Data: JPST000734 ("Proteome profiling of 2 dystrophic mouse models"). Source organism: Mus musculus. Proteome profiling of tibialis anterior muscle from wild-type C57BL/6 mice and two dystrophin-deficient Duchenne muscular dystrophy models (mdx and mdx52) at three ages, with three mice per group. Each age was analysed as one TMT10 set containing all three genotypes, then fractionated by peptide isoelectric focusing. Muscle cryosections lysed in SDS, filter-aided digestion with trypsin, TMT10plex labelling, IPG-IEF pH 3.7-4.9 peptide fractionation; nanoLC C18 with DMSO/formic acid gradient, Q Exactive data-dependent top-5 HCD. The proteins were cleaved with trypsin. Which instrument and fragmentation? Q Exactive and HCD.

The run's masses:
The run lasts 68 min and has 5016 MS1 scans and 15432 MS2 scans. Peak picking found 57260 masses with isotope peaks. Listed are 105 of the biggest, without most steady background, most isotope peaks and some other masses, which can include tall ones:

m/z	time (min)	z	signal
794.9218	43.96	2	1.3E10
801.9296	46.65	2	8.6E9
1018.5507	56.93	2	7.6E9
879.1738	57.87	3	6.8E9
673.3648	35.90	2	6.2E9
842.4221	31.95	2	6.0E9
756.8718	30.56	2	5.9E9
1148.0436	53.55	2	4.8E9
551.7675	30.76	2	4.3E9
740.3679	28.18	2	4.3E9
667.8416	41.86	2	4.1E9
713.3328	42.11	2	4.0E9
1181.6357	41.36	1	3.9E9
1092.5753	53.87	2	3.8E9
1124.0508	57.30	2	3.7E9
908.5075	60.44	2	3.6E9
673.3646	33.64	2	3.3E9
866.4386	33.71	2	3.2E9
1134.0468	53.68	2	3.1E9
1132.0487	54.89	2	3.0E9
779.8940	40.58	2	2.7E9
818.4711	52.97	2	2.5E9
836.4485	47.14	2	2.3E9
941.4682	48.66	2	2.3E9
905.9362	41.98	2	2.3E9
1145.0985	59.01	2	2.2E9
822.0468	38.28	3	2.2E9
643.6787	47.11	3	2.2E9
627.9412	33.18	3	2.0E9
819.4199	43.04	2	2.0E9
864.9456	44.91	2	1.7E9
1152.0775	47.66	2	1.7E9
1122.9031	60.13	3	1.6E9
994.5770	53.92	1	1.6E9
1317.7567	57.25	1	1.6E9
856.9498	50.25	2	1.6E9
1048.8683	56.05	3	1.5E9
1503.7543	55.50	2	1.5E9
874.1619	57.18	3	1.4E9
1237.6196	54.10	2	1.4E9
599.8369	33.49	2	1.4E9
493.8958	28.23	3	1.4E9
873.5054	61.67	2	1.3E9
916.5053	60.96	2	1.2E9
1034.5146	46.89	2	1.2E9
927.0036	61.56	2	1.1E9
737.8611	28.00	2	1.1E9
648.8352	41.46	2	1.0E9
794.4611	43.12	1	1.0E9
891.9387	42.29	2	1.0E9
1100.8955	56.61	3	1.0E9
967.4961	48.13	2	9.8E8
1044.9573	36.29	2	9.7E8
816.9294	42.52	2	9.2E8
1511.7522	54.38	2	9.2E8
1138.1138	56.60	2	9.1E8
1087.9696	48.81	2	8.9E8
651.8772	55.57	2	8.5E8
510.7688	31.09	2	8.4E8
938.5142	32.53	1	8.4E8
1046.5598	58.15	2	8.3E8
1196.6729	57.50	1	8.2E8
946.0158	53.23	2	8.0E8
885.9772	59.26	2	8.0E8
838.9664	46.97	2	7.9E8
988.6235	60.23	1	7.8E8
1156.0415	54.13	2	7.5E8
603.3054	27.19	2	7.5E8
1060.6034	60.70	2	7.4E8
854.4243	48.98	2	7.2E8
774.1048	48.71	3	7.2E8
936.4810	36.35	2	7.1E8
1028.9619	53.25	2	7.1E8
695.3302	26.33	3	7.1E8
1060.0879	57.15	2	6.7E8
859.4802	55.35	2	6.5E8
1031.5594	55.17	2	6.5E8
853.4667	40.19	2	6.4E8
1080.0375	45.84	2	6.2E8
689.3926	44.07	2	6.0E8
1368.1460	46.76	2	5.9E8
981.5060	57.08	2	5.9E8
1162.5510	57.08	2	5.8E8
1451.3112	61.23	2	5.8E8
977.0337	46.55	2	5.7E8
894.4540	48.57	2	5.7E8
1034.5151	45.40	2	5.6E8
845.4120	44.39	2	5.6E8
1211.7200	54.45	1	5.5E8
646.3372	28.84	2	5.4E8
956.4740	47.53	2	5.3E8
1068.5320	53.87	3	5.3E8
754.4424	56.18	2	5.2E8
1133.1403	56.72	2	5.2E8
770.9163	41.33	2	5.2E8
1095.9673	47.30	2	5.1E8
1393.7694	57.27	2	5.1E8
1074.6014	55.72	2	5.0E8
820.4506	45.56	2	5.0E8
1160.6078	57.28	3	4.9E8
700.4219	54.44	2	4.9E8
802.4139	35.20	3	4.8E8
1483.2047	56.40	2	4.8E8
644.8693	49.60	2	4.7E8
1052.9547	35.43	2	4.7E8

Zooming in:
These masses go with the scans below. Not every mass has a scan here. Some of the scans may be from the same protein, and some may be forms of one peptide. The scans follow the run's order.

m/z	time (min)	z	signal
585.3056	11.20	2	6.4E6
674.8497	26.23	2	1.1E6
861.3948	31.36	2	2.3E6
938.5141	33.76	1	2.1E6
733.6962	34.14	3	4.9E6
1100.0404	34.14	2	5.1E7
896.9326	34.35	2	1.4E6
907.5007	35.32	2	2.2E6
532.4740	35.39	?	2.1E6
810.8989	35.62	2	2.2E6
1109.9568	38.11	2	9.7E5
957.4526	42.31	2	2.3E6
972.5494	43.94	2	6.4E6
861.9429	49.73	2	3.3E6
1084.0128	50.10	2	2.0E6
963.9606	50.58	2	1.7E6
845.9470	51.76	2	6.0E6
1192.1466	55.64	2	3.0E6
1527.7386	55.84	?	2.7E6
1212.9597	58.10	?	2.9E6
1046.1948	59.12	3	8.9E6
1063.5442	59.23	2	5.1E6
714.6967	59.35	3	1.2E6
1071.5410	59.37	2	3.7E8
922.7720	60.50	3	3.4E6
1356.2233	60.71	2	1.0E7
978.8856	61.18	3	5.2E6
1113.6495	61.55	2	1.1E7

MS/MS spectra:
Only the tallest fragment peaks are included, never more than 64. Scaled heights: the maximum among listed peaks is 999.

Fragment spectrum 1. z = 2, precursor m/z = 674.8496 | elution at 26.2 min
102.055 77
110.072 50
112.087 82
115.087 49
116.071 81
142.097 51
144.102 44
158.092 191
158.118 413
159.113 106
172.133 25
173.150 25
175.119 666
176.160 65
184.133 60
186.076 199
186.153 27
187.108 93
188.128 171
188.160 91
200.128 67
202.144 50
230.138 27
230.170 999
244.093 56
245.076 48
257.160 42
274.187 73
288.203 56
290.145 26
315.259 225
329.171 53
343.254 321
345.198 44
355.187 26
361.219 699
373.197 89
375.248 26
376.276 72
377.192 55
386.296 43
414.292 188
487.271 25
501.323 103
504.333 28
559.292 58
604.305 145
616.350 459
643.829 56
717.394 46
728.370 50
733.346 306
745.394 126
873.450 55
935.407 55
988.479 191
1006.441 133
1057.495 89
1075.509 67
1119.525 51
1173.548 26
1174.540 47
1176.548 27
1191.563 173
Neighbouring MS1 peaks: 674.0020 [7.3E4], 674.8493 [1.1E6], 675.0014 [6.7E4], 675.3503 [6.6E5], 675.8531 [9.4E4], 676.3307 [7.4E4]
Peak identities:
y1 +R: 175.12
y2 +V: 274.19
y3 +S: 361.22
y5 +QD: 604.31
y6 +E: 733.35
y8 +SD: 935.41
y9 +A: 1006.44
b1 +[+229.1629]-L: 343.25
b2 +A: 414.29
b3 +S: 501.32
b4 +D: 616.35
b5 +E: 745.39
b6 +Q: 873.45
b7 +D: 988.48
b8 +S: 1075.51
y1-17: 158.09
y2-17: 257.16
b8-18: 1057.50
a1: 315.26
a2: 386.30
a5: 717.39
SV-28 internal: 159.11
SV internal: 187.11
QD internal: 244.09
DE internal: 245.08
E immonium: 102.06
R-17 immonium: 112.09
whole tag: 230.17
Putative peptide: [+229.1629]-LASDEQDSVR [firm, 99%]

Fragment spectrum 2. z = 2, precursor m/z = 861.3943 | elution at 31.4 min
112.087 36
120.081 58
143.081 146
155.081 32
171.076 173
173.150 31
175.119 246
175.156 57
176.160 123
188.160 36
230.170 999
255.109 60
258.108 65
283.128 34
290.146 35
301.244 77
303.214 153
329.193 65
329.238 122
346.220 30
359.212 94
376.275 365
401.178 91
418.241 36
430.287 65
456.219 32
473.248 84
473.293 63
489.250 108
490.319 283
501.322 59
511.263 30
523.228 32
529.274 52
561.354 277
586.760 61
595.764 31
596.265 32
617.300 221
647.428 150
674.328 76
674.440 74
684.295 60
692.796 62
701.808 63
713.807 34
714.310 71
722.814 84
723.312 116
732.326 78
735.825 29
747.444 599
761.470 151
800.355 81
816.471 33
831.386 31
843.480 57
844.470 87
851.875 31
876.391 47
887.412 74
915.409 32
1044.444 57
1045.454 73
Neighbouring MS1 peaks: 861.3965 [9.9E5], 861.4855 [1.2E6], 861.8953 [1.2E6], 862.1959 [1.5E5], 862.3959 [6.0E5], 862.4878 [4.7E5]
Peak identities: nothing assigned
Putative peptide: no confident match

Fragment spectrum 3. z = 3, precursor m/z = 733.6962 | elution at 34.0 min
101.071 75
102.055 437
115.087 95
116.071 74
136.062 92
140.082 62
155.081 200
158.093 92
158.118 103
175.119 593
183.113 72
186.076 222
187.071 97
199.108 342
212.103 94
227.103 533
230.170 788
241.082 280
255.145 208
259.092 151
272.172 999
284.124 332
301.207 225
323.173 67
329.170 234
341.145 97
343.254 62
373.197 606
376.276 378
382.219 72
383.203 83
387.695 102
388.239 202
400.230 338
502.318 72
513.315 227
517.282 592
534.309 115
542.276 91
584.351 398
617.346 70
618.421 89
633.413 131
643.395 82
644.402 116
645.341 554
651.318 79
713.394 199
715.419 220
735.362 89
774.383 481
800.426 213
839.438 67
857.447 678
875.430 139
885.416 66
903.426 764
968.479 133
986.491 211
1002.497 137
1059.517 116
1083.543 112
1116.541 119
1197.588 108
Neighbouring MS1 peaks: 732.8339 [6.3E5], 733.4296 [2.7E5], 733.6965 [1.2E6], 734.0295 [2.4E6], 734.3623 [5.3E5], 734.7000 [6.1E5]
Peak identities:
y1 +R: 175.12
y2 +P: 272.17
y3 +Q: 400.23
y4 +L: 513.32
y5 +A: 584.35
y6 +E: 713.39
y7 +S: 800.43
y8 +G: 857.45
y9 +E: 986.49
y10 +P: 1083.54
y10^2: 542.28
y12 +GG: 1197.59
b1 +[+229.1629]-A: 301.21
b2 +S: 388.24
b3 +E: 517.28
b4 +Q: 645.34
b5 +E: 774.38
b6 +E: 903.43
b7 +V: 1002.50
b8 +G: 1059.52
b9 +G: 1116.54
y1-17: 158.09
y2-17: 255.15
y3-18: 382.22
y3-17: 383.20
y8-18: 839.44
y9-18: 968.48
b6-18: 885.42
a4: 617.35
a6: 875.43
GP internal: 155.08
EG internal: 187.07
PE-28 internal: 199.11
GGP internal: 212.10
PE internal: 227.10
EE-18 internal: 241.08
EE internal: 259.09
GPE internal: 284.12
GGPE internal: 341.15
Q immonium: 101.07
E immonium: 102.06
whole tag: 230.17
Putative peptide: [+229.1629]-ASEQEEVGGPEGSEALQPR [firm, 99%]

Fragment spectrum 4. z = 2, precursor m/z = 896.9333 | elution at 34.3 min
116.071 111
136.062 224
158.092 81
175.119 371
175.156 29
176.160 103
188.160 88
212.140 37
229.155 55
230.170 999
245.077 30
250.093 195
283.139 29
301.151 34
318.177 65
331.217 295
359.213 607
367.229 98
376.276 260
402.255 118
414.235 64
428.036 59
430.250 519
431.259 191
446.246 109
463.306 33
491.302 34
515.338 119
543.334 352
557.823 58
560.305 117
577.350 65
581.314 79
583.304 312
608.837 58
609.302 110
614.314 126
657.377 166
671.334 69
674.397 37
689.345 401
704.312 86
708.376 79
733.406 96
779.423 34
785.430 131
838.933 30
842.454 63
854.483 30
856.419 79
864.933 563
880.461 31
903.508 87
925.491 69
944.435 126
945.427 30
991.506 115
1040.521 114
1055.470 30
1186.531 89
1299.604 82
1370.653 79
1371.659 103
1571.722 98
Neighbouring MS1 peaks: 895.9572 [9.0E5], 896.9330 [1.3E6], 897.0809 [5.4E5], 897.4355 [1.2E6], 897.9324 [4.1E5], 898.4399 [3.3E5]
Peak identities:
y1 +R: 175.12
y2 +E[+14.0157]: 318.18
y3 +L: 431.26
y4 +E: 560.31
y5 +E: 689.35
b1 +[+229.1629]-E: 359.21
b2 +A: 430.25
b3 +I: 543.33
b4 +N: 657.38
b5 +Q: 785.43
b6 +G: 842.45
y1-17: 158.09
y2-17: 301.15
y3-17: 414.24
y5-18: 671.33
y8-64: 944.44
y10-64: 1186.53
y12-64: 1370.65
b7-64: 925.49
b8-64: 1040.52
a1: 331.22
a2: 402.26
a3: 515.34
precursor-64^2: 864.93
DE internal: 245.08
whole tag: 230.17
y12-64 M+1: 1371.66
Putative peptide: [+229.1629]-EAINQGM[+15.9949]DEELE[+14.0157]R [good, 90%]

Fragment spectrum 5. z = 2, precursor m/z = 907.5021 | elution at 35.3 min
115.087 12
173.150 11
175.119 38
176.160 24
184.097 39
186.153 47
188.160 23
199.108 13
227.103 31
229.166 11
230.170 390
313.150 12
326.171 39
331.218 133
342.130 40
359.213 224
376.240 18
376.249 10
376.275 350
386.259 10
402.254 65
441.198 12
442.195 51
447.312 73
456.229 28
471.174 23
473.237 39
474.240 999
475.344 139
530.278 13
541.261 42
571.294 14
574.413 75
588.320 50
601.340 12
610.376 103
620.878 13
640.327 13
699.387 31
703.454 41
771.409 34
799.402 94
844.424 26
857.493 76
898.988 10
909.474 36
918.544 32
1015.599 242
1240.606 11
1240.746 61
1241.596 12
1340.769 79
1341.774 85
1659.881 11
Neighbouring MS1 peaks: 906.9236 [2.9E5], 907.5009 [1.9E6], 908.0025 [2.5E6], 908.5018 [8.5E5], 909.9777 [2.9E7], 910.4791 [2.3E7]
Peak identities:
y1 +K[+229.1629]: 376.28
y2 +V: 475.34
y3 +V: 574.41
y4 +E: 703.45
y6 +SQ: 918.54
y7 +P: 1015.60
y9 +PK[+100.0160]: 1340.77
b1 +[+229.1629]-E: 359.21
b2 +D: 474.24
b3 +P: 571.29
b4 +K[+100.0160]: 799.40
b2-18: 456.23
a1: 331.22
a4: 771.41
precursor-17^2: 898.99
PSQ internal: 313.15
PK[+100.0160] internal: 326.17
DPK[+100.0160] internal: 441.20
PSQE internal: 442.20
K[+100.0160]PSQ internal: 541.26
PSQEVV internal: 640.33
whole tag: 230.17
y9 M+1: 1341.77
Putative peptide: [+229.1629]-EDPK[+100.0160]PSQEVVK[+229.1629] [good, 90%]

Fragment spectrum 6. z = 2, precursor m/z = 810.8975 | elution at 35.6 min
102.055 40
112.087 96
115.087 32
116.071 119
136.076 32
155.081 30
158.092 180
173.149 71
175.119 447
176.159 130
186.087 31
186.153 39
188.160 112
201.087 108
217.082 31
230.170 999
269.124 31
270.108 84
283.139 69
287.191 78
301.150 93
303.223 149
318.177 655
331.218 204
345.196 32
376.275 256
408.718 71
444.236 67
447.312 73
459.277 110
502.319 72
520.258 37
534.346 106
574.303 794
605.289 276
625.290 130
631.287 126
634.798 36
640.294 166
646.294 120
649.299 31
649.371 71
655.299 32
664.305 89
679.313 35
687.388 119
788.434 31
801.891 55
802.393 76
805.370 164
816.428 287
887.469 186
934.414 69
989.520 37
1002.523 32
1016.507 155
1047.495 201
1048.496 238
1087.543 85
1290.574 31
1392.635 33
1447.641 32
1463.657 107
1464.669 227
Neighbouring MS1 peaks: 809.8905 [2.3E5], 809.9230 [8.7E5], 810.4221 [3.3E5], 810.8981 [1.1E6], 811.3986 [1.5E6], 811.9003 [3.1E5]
Peak identities:
y1 +R: 175.12
y2 +E[+14.0157]: 318.18
y5 +ASE: 605.29
y7 +AE: 805.37
y8 +E: 934.41
y9 +I: 1047.50
y11 +QD: 1290.57
b1 +[+229.1629]-T: 331.22
b2 +Q: 459.28
b3 +D: 574.30
b4 +I: 687.39
b5 +E: 816.43
b6 +A: 887.47
b7 +E: 1016.51
b8 +A: 1087.54
y1-17: 158.09
y2-17: 301.15
a1: 303.22
a5: 788.43
precursor-18^2: 801.89
precursor-17^2: 802.39
EA internal: 201.09
SE internal: 217.08
E immonium: 102.06
R-17 immonium: 112.09
whole tag: 230.17
y9 M+1: 1048.50
Putative peptide: [+229.1629]-TQDIEAEASEE[+14.0157]R [good, 90%]

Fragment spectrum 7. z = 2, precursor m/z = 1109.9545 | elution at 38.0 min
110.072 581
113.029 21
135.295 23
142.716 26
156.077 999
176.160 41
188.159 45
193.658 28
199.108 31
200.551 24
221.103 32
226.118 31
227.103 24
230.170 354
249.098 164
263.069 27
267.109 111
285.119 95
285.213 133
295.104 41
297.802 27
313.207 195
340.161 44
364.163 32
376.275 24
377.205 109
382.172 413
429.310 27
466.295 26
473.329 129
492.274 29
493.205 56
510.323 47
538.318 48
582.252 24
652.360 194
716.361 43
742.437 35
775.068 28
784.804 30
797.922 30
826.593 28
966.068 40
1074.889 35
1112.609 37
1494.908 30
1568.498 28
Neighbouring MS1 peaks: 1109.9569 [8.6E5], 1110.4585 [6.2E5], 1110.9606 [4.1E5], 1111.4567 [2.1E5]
Peak identities:
y1 +H: 156.08
y2 +E: 285.12
y3 +P: 382.17
y5 +AE: 582.25
b1 +[+229.1629]-M[+15.9949]: 377.21
b4 +PQN: 716.36
y2-18: 267.11
y3-18: 364.16
y4-18: 493.21
b3-64: 538.32
b4-64: 652.36
EP-28 internal: 199.11
PQ internal: 226.12
EP internal: 227.10
M[+15.9949]D internal: 263.07
PQN internal: 340.16
H immonium: 110.07
whole tag: 230.17
Putative peptide: [+229.1629]-M[+15.9949]PQNPWESC[+57.0215]M[+15.9949]DAEPEH [good, 90%]

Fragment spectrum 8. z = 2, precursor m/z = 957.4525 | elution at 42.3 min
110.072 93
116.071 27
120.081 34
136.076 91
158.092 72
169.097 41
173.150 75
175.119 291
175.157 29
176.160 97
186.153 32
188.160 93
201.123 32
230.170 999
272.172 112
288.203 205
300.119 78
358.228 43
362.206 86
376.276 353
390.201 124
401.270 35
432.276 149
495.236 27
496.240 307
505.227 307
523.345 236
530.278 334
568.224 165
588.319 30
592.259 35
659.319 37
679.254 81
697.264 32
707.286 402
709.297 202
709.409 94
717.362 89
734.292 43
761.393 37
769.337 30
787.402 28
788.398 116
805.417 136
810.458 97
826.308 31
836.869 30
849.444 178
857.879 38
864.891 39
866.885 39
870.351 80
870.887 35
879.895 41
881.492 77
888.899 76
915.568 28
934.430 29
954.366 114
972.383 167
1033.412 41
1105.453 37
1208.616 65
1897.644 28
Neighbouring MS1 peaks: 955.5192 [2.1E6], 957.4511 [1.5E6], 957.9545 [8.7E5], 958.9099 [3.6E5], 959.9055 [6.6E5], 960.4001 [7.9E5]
Peak identities:
y1 +K[+229.1629]: 376.28
y2 +F: 523.35
y4 +GE: 709.41
y5 +T: 810.46
y6 +A: 881.49
b1 +[+229.1629]-C[+57.0215]: 390.20
b2 +D: 505.23
b3 +S: 592.26
b4 +D: 707.29
b5 +Y: 870.35
b6 +Y: 1033.41
a1: 362.21
F immonium: 120.08
Y immonium: 136.08
whole tag: 230.17
Putative peptide: [+229.1629]-C[+57.0215]DSDYYATGEFK[+229.1629] [firm, 99%]

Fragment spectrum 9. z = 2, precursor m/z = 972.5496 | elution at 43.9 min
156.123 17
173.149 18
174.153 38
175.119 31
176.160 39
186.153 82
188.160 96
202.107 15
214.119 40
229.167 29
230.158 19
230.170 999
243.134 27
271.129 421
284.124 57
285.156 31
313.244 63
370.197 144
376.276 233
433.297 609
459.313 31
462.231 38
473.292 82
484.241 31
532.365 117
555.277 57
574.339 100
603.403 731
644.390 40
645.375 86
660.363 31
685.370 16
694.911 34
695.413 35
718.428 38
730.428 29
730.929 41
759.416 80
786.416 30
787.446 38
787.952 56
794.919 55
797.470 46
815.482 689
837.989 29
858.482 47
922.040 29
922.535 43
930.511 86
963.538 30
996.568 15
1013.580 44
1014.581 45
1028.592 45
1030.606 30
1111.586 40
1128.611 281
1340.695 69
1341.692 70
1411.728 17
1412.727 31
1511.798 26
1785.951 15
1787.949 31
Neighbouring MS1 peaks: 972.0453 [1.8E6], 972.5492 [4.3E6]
Peak identities:
y1 +K[+229.1629]: 376.28
y2 +G: 433.30
y3 +V: 532.37
y4 +A: 603.40
y5 +D: 718.43
y6 +P: 815.48
y7 +D: 930.51
b7: 1013.58
b8 +D: 1128.61
b10 +PD: 1340.70
b11 +A: 1411.73
y6-18: 797.47
b8-17: 1111.59
precursor-17^2: 963.54
VN internal: 214.12
PDA internal: 284.12
VNA internal: 285.16
whole tag: 230.17
b7 M+1: 1014.58
b10 M+1: 1341.69
b11 M+1: 1412.73
Putative peptide: [+229.1629]-GIVNATK[+100.0160]DPDAVGK[+229.1629] picked at isotope +1 [good, 90%]

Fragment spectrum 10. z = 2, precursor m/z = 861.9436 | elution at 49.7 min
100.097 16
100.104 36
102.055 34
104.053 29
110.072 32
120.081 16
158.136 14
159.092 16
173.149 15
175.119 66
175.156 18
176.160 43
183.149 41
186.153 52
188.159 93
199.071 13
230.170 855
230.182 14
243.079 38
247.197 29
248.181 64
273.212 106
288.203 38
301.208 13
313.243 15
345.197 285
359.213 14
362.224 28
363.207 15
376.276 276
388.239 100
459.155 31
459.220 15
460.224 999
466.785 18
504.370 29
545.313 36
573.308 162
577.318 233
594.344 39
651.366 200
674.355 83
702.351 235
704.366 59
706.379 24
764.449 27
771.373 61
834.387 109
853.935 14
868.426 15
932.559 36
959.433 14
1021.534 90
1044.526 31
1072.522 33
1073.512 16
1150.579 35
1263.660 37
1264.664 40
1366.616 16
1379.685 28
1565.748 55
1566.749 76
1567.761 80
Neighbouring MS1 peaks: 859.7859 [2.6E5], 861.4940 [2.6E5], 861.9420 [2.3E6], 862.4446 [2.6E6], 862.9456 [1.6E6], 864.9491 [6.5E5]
Peak identities:
y1 +K[+229.1629]: 376.28
y2 +W[+31.9898]: 594.34
y3 +G: 651.37
y4 +L: 764.45
y6 +C[+57.0215]P: 1021.53
y7 +E: 1150.58
y8 +I: 1263.66
b1 +[+229.1629]-D: 345.20
b2 +D: 460.22
b3 +I: 573.31
b4 +E: 702.35
b6 +C[+57.0215]P: 959.43
b7 +L: 1072.52
y2-17: 577.32
a3: 545.31
a4: 674.36
a7: 1044.53
E immonium: 102.06
W immonium: 159.09
whole tag: 230.17
y8 M+1: 1264.66
Putative peptide: [+229.1629]-DDIEC[+57.0215]PLGW[+31.9898]K[+229.1629] [good, 90%]

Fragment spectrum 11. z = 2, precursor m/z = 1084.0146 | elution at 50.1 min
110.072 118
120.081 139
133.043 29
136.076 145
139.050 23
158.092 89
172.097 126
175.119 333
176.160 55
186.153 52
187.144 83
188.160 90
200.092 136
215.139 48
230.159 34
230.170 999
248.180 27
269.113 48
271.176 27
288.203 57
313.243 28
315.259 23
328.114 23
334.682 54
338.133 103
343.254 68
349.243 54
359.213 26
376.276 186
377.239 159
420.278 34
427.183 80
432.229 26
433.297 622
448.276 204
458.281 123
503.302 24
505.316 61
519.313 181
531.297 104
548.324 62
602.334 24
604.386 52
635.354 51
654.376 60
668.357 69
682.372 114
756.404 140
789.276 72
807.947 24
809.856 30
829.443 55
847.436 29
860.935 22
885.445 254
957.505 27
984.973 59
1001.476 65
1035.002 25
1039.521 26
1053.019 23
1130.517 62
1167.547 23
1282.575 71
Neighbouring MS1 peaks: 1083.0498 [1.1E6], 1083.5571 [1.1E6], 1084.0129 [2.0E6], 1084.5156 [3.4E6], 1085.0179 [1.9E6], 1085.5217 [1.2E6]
Peak identities:
y1 +R: 175.12
y2 +I: 288.20
y6: 756.40
y7 +E: 885.45
b7: 1167.55
b8 +D: 1282.58
y1-17: 158.09
y2-17: 271.18
F immonium: 120.08
C(cam) immonium: 133.04
Y immonium: 136.08
whole tag: 230.17
Putative peptide: [+229.1629]-VSC[+57.0215]AYK[+100.0160]EDEGFYTIR [speculative, 35%]

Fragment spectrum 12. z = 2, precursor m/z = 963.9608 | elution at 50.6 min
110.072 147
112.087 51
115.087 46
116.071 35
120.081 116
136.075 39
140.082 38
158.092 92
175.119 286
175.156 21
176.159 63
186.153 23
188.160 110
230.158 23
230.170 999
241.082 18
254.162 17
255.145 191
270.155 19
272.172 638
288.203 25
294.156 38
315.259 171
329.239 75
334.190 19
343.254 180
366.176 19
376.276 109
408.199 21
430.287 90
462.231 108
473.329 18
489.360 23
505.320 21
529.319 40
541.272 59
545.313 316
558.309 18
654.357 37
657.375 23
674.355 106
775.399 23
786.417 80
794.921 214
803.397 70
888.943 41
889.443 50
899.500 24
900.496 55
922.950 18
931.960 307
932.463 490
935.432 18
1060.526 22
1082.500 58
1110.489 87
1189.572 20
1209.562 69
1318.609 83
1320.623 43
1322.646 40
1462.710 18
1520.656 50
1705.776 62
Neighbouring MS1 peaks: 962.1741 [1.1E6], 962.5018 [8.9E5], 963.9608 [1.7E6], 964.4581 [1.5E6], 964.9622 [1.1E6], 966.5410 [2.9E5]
Peak identities:
y1 +R: 175.12
y2 +P: 272.17
b1 +[+229.1629]-I: 343.25
b2 +S: 430.29
b3 +D: 545.31
b4 +E: 674.36
b5 +E: 803.40
b7 +C[+57.0215]F: 1110.49
b8 +V: 1209.56
b9 +L: 1322.65
y1-17: 158.09
y2-18: 254.16
y2-17: 255.15
y5-64: 541.27
y6-64: 654.36
y8-64: 900.50
y9-64: 1060.53
y10-64: 1189.57
y11-64: 1318.61
b11-64: 1462.71
a1: 315.26
a5: 775.40
a7: 1082.50
precursor-64^2: 931.96
R-17 immonium: 112.09
F immonium: 120.08
whole tag: 230.17
precursor-64^2 M+1: 932.46
Putative peptide: [+229.1629]-ISDEEC[+57.0215]FVLGM[+15.9949]EPR [firm, 99%]

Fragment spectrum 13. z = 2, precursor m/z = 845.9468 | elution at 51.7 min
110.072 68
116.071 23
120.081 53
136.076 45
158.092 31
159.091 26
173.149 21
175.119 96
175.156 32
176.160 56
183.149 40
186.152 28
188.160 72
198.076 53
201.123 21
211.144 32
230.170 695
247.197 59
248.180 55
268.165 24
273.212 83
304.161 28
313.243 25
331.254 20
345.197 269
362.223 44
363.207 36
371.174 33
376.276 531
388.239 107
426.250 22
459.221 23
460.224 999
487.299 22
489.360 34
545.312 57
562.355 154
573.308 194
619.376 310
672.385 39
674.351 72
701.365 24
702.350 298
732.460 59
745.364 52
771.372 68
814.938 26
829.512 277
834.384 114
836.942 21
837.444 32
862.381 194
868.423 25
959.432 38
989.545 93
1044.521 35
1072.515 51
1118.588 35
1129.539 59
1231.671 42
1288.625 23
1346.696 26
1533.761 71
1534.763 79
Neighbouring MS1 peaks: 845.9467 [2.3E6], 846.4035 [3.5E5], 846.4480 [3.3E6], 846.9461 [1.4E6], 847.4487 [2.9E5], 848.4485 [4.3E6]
Compared with scan 10, this peptide measures about 31.99 Da lighter. The peaks in common include that scan's b1, b2, b3, b4, b6, b7 and y1. Shifted by that mass: that scan's y2 to 562.36, y3 to 619.38, y4 to 732.46, y6 to 989.55, y7 to 1118.59.
Peak identities:
y1 +K[+229.1629]: 376.28
y2 +W: 562.36
y3 +G: 619.38
y4 +L: 732.46
y5 +P: 829.51
y6 +C[+57.0215]: 989.55
y7 +E: 1118.59
y8 +I: 1231.67
y9 +D: 1346.70
b1 +[+229.1629]-D: 345.20
b2 +D: 460.22
b3 +I: 573.31
b4 +E: 702.35
b5 +C[+57.0215]: 862.38
b6 +P: 959.43
b7 +L: 1072.52
b8 +G: 1129.54
a3: 545.31
a4: 674.35
a5: 834.38
a7: 1044.52
precursor-18^2: 836.94
PL-28 internal: 183.15
PL internal: 211.14
PLG internal: 268.17
C[+57.0215]PL internal: 371.17
W immonium: 159.09
whole tag: 230.17
precursor-18^2 M+1: 837.44
Putative peptide: [+229.1629]-DDIEC[+57.0215]PLGWK[+229.1629] [firm, 99%]

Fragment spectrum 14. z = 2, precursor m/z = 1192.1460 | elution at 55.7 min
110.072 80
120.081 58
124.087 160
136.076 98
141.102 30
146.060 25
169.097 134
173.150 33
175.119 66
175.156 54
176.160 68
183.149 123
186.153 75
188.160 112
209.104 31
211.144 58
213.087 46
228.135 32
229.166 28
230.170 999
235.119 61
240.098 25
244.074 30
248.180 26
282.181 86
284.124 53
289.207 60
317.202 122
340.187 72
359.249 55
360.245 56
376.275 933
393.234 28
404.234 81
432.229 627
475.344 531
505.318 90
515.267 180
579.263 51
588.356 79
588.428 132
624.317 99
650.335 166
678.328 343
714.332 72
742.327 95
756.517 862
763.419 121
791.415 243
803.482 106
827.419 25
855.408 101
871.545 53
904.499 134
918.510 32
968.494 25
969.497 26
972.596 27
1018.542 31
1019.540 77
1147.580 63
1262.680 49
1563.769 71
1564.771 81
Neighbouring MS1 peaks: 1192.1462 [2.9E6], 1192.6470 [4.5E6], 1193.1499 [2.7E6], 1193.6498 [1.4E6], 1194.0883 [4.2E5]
Peak identities:
y1 +K[+229.1629]: 376.28
y2 +V: 475.34
y3 +I: 588.43
y5 +PA: 756.52
y6 +D: 871.55
y7 +T: 972.60
b1 +[+229.1629]-S: 317.20
b2 +D: 432.23
b3 +M[+15.9949]: 579.26
b4 +Y: 742.33
b5 +I: 855.41
b6 +L: 968.49
y1-17: 359.25
b3-64: 515.27
b4-64: 678.33
b5-64: 791.42
b6-64: 904.50
b7-64: 1018.54
b8-64: 1147.58
b12-64: 1563.77
a1: 289.21
a2: 404.23
a4: 714.33
a5: 827.42
PA-28 internal: 141.10
PA internal: 169.10
DP internal: 213.09
LN internal: 228.14
PAI internal: 282.18
DPA internal: 284.12
Y immonium: 136.08
whole tag: 230.17
b6 M+1: 969.50
b12-64 M+1: 1564.77
Putative peptide: [+229.1629]-SDM[+15.9949]YILNESLTDPAIVK[+229.1629] [firm, 99%]

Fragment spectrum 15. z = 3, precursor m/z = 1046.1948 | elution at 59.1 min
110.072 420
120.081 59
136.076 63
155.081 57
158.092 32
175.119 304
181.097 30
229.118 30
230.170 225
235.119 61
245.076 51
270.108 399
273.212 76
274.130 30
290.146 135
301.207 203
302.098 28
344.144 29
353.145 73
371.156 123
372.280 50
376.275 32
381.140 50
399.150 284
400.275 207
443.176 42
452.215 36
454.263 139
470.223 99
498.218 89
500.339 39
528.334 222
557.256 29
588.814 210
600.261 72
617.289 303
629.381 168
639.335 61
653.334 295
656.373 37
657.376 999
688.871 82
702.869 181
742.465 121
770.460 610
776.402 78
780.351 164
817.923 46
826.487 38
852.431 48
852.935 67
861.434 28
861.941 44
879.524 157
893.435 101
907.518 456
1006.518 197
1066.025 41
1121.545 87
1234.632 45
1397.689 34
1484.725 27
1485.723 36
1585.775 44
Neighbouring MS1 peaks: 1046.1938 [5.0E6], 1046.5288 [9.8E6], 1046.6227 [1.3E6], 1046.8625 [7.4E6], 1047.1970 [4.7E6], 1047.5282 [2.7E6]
Peak identities:
y1 +R: 175.12
y2 +D: 290.15
y5 +PTE: 617.29
y6 +Y: 780.35
y7 +L: 893.44
y8 +L: 1006.52
y9 +D: 1121.55
y10 +I: 1234.63
y11 +Y: 1397.69
y12 +S: 1484.73
y13 +T: 1585.78
b1 +[+229.1629]-A: 301.21
b2 +V: 400.28
b3 +Q: 528.33
b4 +E: 657.38
b5 +I: 770.46
b6 +H: 907.52
b6^2: 454.26
b9^2 +PGD: 588.81
b10^2 +E: 653.33
b11^2 +V: 702.87
b12^2 +F: 776.40
b17^2: 1066.03
y1-17: 158.09
y5-17: 600.26
b13-18^2: 817.92
b14-18^2: 861.43
a1: 273.21
a2: 372.28
a3: 500.34
a4: 629.38
a5: 742.47
a6: 879.52
PG internal: 155.08
EV internal: 229.12
HP internal: 235.12
DE internal: 245.08
PGD internal: 270.11
GDE internal: 302.10
DEV internal: 344.14
PGDE internal: 399.15
PTED internal: 443.18
PGDEV internal: 498.22
H immonium: 110.07
F immonium: 120.08
Y immonium: 136.08
whole tag: 230.17
b14-18^2 M+1: 861.94
y12 M+1: 1485.72
Putative peptide: [+229.1629]-AVQEIHPGDEVFTSYIDLLYPTEDR [firm, 99%]

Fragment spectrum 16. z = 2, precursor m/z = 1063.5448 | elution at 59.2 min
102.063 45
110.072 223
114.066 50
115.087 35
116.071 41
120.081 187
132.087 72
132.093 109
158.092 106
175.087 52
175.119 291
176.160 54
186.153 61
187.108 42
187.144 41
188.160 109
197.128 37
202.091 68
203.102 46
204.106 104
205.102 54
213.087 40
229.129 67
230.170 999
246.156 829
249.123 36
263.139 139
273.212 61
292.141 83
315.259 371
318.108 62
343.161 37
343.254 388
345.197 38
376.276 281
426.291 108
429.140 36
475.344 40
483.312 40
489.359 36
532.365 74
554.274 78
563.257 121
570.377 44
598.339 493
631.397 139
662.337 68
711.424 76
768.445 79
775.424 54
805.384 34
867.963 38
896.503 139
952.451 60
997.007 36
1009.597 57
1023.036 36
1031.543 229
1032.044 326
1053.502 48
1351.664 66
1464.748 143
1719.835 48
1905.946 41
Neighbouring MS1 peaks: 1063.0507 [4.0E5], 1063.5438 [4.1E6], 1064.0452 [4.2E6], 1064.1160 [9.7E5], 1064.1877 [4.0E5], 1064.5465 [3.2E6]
Peak identities:
y1 +R: 175.12
y2 +A: 246.16
y4 +W[+15.9949]D: 563.26
y6 +LE: 805.38
y7 +F: 952.45
y8 +T: 1053.50
y11 +GQL: 1351.66
y12 +L: 1464.75
b1 +[+229.1629]-L: 343.25
b4 +M[+15.9949]GD: 662.34
b5 +L: 775.42
y1-17: 158.09
y2-17: 229.13
y15-64: 1719.84
b2-64: 426.29
b3-64: 483.31
b4-64: 598.34
b5-64: 711.42
b6-64: 768.45
b7-64: 896.50
a1: 315.26
precursor-64^2: 1031.54
GDLG internal: 343.16
F immonium: 120.08
whole tag: 230.17
precursor-64^2 M+1: 1032.04
Putative peptide: [+229.1629]-LM[+15.9949]GDLGQLTFLEW[+15.9949]DAR [fair, 75%]

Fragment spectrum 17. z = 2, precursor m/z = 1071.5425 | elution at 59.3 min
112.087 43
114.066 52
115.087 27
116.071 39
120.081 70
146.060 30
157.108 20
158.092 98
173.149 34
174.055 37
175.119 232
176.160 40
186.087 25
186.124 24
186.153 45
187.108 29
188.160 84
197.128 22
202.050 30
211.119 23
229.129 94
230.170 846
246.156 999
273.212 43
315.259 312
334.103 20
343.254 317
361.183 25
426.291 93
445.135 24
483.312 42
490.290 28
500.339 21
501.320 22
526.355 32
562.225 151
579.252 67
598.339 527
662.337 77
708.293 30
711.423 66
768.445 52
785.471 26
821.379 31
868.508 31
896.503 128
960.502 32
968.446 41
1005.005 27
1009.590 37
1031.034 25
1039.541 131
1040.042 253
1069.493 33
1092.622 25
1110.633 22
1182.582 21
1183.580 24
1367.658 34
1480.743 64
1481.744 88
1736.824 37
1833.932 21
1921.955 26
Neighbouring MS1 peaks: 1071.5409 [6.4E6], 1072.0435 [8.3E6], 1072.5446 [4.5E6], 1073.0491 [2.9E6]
Peak identities:
y1 +R: 175.12
y2 +A: 246.16
y3 +D: 361.18
y4 +W[+31.9898]: 579.25
y5 +E: 708.29
y6 +L: 821.38
y7 +F: 968.45
y8 +T: 1069.49
y9 +L: 1182.58
y11 +GQ: 1367.66
y12 +L: 1480.74
b1 +[+229.1629]-L: 343.25
b2 +M[+15.9949]: 490.29
b4 +GD: 662.34
b7 +LGQ: 960.50
y1-18: 157.11
y1-17: 158.09
y2-17: 229.13
y4-17: 562.23
b2-64: 426.29
b3-64: 483.31
b4-64: 598.34
b5-64: 711.42
b6-64: 768.45
b7-64: 896.50
b8-64: 1009.59
b9-64: 1110.63
a1: 315.26
precursor-64^2: 1039.54
GQ internal: 186.09
W[+31.9898]D internal: 334.10
R-17 immonium: 112.09
F immonium: 120.08
whole tag: 230.17
precursor-64^2 M+1: 1040.04
y9 M+1: 1183.58
y12 M+1: 1481.74
Putative peptide: [+229.1629]-LM[+15.9949]GDLGQLTFLEW[+31.9898]DAR [good, 90%]

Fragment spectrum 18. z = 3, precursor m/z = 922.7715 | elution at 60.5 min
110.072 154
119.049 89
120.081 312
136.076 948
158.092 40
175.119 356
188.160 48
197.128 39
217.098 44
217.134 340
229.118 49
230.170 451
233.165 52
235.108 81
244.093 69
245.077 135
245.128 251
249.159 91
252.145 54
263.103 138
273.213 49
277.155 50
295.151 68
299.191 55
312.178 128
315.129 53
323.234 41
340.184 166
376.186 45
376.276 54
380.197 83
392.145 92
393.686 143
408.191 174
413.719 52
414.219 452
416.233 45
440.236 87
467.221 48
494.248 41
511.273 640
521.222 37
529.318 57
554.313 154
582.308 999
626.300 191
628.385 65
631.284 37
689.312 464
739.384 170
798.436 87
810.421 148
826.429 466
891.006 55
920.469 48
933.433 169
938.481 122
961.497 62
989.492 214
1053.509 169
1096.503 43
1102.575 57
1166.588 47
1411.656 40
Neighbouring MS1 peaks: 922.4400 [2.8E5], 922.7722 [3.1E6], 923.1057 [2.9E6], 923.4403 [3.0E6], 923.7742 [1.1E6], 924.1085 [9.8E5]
Peak identities:
y1 +R: 175.12
y2 +H: 312.18
y3 +Q: 440.24
y4 +A: 511.27
y5 +D: 626.30
y6 +L: 739.38
y7 +A: 810.42
y8 +Q: 938.48
y9 +D: 1053.51
y10 +I: 1166.59
b4: 689.31
b6 +PF: 933.43
b7 +Y: 1096.50
y1-17: 158.09
y2-17: 295.15
y4-17: 494.25
y8-18: 920.47
PF-28 internal: 217.13
ID internal: 229.12
FD-28 internal: 235.11
DQ internal: 244.09
DE internal: 245.08
PF internal: 245.13
YL-28 internal: 249.16
FD internal: 263.10
YL internal: 277.16
DQA internal: 315.13
LFD internal: 376.19
FDE internal: 392.15
PFY internal: 408.19
H immonium: 110.07
F immonium: 120.08
Y immonium: 136.08
whole tag: 230.17
Putative peptide: [+229.1629]-C[+57.0215]DP[+15.9949]APFYLFDEIDQALDAQHR [tentative, 55%]

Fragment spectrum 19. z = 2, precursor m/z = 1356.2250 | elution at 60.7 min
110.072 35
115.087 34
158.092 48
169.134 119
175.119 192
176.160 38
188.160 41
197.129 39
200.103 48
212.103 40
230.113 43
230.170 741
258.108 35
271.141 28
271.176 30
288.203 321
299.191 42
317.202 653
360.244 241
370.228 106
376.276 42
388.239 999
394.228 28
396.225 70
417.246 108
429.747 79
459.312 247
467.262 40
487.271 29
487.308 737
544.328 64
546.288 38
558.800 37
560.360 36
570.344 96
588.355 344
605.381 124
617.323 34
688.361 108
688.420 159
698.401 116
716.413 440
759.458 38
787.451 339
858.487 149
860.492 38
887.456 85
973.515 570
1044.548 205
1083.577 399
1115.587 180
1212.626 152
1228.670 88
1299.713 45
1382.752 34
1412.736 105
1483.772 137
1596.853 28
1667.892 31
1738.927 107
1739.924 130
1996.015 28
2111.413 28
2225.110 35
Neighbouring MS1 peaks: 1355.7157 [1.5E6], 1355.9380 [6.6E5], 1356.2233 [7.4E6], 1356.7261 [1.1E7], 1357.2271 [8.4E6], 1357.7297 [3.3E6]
Peak identities:
y1 +R: 175.12
y2 +L: 288.20
y3 +E: 417.25
y4 +E: 546.29
y5 +A: 617.32
y6 +A: 688.36
y8 +AQ: 887.46
y10 +PV: 1083.58
y11 +E: 1212.63
y13 +TV: 1412.74
y14 +A: 1483.77
y15 +L: 1596.85
y16 +A: 1667.89
y17 +A: 1738.93
y20 +AAD: 1996.02
b1 +[+229.1629]-S: 317.20
b2 +A: 388.24
b3 +V: 487.31
b4 +T: 588.36
b5 +Q: 716.41
b6 +A: 787.45
b7 +A: 858.49
b8 +D: 973.52
b9 +A: 1044.55
b10 +A: 1115.59
b11 +L: 1228.67
b12 +A: 1299.71
y1-17: 158.09
y2-17: 271.18
b2-18: 370.23
b4-18: 570.34
b5-18: 698.40
b13-18: 1382.75
a2: 360.24
a3: 459.31
a4: 560.36
a5: 688.42
a6: 759.46
PV-28 internal: 169.13
PV internal: 197.13
QA internal: 200.10
TQ-18 internal: 212.10
TQ internal: 230.11
AAD internal: 258.11
QAA internal: 271.14
PVAQ internal: 396.23
PVAQA internal: 467.26
whole tag: 230.17
y17 M+1: 1739.92
Putative peptide: [+229.1629]-SAVTQAADAALATVEPVAQAAEELR [firm, 99%]

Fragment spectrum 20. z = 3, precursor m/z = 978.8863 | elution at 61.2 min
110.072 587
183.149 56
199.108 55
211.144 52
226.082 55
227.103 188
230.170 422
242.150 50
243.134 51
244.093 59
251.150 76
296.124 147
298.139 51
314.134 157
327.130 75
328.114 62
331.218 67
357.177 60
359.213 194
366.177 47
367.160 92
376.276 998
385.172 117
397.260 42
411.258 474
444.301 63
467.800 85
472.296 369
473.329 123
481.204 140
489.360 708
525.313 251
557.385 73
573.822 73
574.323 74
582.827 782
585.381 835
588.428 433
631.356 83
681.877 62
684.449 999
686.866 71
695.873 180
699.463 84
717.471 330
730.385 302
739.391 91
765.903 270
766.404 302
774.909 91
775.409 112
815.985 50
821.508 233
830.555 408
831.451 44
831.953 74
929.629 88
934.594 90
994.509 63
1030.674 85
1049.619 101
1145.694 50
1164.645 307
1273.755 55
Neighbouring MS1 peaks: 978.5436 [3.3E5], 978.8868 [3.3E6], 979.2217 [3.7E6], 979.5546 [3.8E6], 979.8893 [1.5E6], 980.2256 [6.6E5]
Peak identities:
y1 +K[+229.1629]: 376.28
y2 +L: 489.36
y3 +V: 588.43
y4 +E: 717.47
y5 +L: 830.56
y6 +V: 929.63
y7 +T: 1030.67
y8 +D: 1145.69
y9 +Q: 1273.76
b1 +[+229.1629]-E: 359.21
b2 +L: 472.30
b3 +L: 585.38
b4 +V: 684.45
b5 +H: 821.51
b5^2: 411.26
b6 +L: 934.59
b6^2: 467.80
b7 +D: 1049.62
b7^2: 525.31
b8 +D: 1164.65
b8^2: 582.83
b9^2 +P: 631.36
b10^2 +E: 695.87
b11^2 +S: 739.39
b12^2 +A: 774.91
b13^2 +I: 831.45
y4-18: 699.46
b8-18^2: 573.82
b10-18^2: 686.87
b11-18^2: 730.39
b12-18^2: 765.90
b16-18^2: 994.51
a1: 331.22
a2: 444.30
a3: 557.39
PE-28 internal: 199.11
PE internal: 227.10
IQ internal: 242.15
LE internal: 243.13
QD internal: 244.09
HL internal: 251.15
PES-18 internal: 296.12
PES internal: 314.13
DDP internal: 328.11
IQD internal: 357.18
HLD internal: 366.18
PESA internal: 385.17
HLDD internal: 481.20
H immonium: 110.07
whole tag: 230.17
b8-18^2 M+1: 574.32
b12-18^2 M+1: 766.40
b12^2 M+1: 775.41
b13^2 M+1: 831.95
Putative peptide: [+229.1629]-ELLVHLDDPESAIQDTVLEVLK[+229.1629] [firm, 99%]

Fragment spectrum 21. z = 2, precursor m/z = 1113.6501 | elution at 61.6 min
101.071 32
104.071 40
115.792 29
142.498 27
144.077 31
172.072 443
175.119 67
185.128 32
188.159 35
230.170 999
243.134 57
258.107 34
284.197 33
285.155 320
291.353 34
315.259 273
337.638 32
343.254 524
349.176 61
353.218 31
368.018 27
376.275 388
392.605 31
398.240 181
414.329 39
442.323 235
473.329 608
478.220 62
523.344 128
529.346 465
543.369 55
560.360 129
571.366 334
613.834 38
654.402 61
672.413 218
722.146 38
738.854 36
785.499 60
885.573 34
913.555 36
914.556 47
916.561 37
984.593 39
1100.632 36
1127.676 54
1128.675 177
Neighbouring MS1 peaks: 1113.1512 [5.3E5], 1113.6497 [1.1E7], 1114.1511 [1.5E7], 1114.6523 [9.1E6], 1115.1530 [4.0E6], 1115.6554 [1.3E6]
Peak identities:
y1 +R: 175.12
y5: 529.35
y11: 1127.68
b1 +[+229.1629]-L: 343.25
b2 +V: 442.32
b3 +E: 571.37
b4 +T: 672.41
b5 +L: 785.50
b6 +Q: 913.56
b7 +A: 984.59
b4-18: 654.40
a1: 315.26
a2: 414.33
a3: 543.37
GLL internal: 284.20
Q immonium: 101.07
whole tag: 230.17
Putative peptide: [+229.1629]-LVETLQADSGLLLDALVAR [firm, 99%]

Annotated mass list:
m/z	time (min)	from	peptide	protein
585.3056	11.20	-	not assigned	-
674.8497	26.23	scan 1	[+229.1629]-LASDEQDSVR	Ppp2r1a (or a close relative)
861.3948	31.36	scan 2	not assigned	-
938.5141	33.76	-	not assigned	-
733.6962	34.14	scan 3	[+229.1629]-ASEQEEVGGPEGSEALQPR	Nol3
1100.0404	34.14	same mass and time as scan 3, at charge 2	[+229.1629]-ASEQEEVGGPEGSEALQPR	Nol3
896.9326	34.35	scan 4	[+229.1629]-EAINQGM[+15.9949]DEELE[+14.0157]R	Pdhb
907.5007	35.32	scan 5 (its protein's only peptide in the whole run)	[+229.1629]-EDPK[+100.0160]PSQEVVK[+229.1629]	Smyd1 (rests on one peptide)
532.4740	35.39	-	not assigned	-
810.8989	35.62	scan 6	[+229.1629]-TQDIEAEASEE[+14.0157]R	Srl
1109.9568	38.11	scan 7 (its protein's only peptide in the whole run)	[+229.1629]-M[+15.9949]PQNPWESC[+57.0215]M[+15.9949]DAEPEH	Cacng1 (rests on one peptide)
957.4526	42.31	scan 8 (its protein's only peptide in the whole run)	[+229.1629]-C[+57.0215]DSDYYATGEFK[+229.1629]	Rfesd (rests on one peptide)
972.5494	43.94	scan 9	[+229.1629]-GIVNATK[+100.0160]DPDAVGK[+229.1629] picked at isotope +1	Ndufa9
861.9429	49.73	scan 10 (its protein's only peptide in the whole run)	[+229.1629]-DDIEC[+57.0215]PLGW[+31.9898]K[+229.1629]	Dysf (rests on one peptide)
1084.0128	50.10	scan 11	[+229.1629]-VSC[+57.0215]AYK[+100.0160]EDEGFYTIR (only a guess)	Myom3, if the peptide is right
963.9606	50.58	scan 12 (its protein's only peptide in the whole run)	[+229.1629]-ISDEEC[+57.0215]FVLGM[+15.9949]EPR	Polr2a (rests on one peptide)
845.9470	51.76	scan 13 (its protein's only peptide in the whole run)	[+229.1629]-DDIEC[+57.0215]PLGWK[+229.1629]	Dysf (rests on one peptide)
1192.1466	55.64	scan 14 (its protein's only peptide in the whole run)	[+229.1629]-SDM[+15.9949]YILNESLTDPAIVK[+229.1629]	Exosc10 (rests on one peptide)
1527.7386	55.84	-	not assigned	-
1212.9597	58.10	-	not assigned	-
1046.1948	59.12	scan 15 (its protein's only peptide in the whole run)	[+229.1629]-AVQEIHPGDEVFTSYIDLLYPTEDR	Smyd2 (rests on one peptide)
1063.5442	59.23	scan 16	[+229.1629]-LM[+15.9949]GDLGQLTFLEW[+15.9949]DAR (uncertain)	Ndufa9, if the peptide is right
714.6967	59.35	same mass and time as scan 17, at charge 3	[+229.1629]-LM[+15.9949]GDLGQLTFLEW[+31.9898]DAR	Ndufa9
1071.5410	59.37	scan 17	[+229.1629]-LM[+15.9949]GDLGQLTFLEW[+31.9898]DAR	Ndufa9
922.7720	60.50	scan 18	[+229.1629]-C[+57.0215]DP[+15.9949]APFYLFDEIDQALDAQHR (uncertain)	Smc3, if the peptide is right
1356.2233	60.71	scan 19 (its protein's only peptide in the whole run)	[+229.1629]-SAVTQAADAALATVEPVAQAAEELR	Smtn (rests on one peptide)
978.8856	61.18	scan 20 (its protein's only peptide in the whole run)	[+229.1629]-ELLVHLDDPESAIQDTVLEVLK[+229.1629]	Dnaaf5 (rests on one peptide)
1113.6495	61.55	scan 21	[+229.1629]-LVETLQADSGLLLDALVAR	Nol3

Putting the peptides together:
- Scans 3 and 21: 2 peptides of Nucleolar protein 3 (Nol3, Q9D1X0). These scans cover residues 19-37 and 130-148 of its 220 residues.
- Scans 9 and 17: 2 peptides of NADH dehydrogenase [ubiquinone] 1 alpha subcomplex subunit 9, mitochondrial (Ndufa9, Q9DC69). These scans cover residues 96-111 and 248-261 of its 377 residues. Scan 16 may belong here too.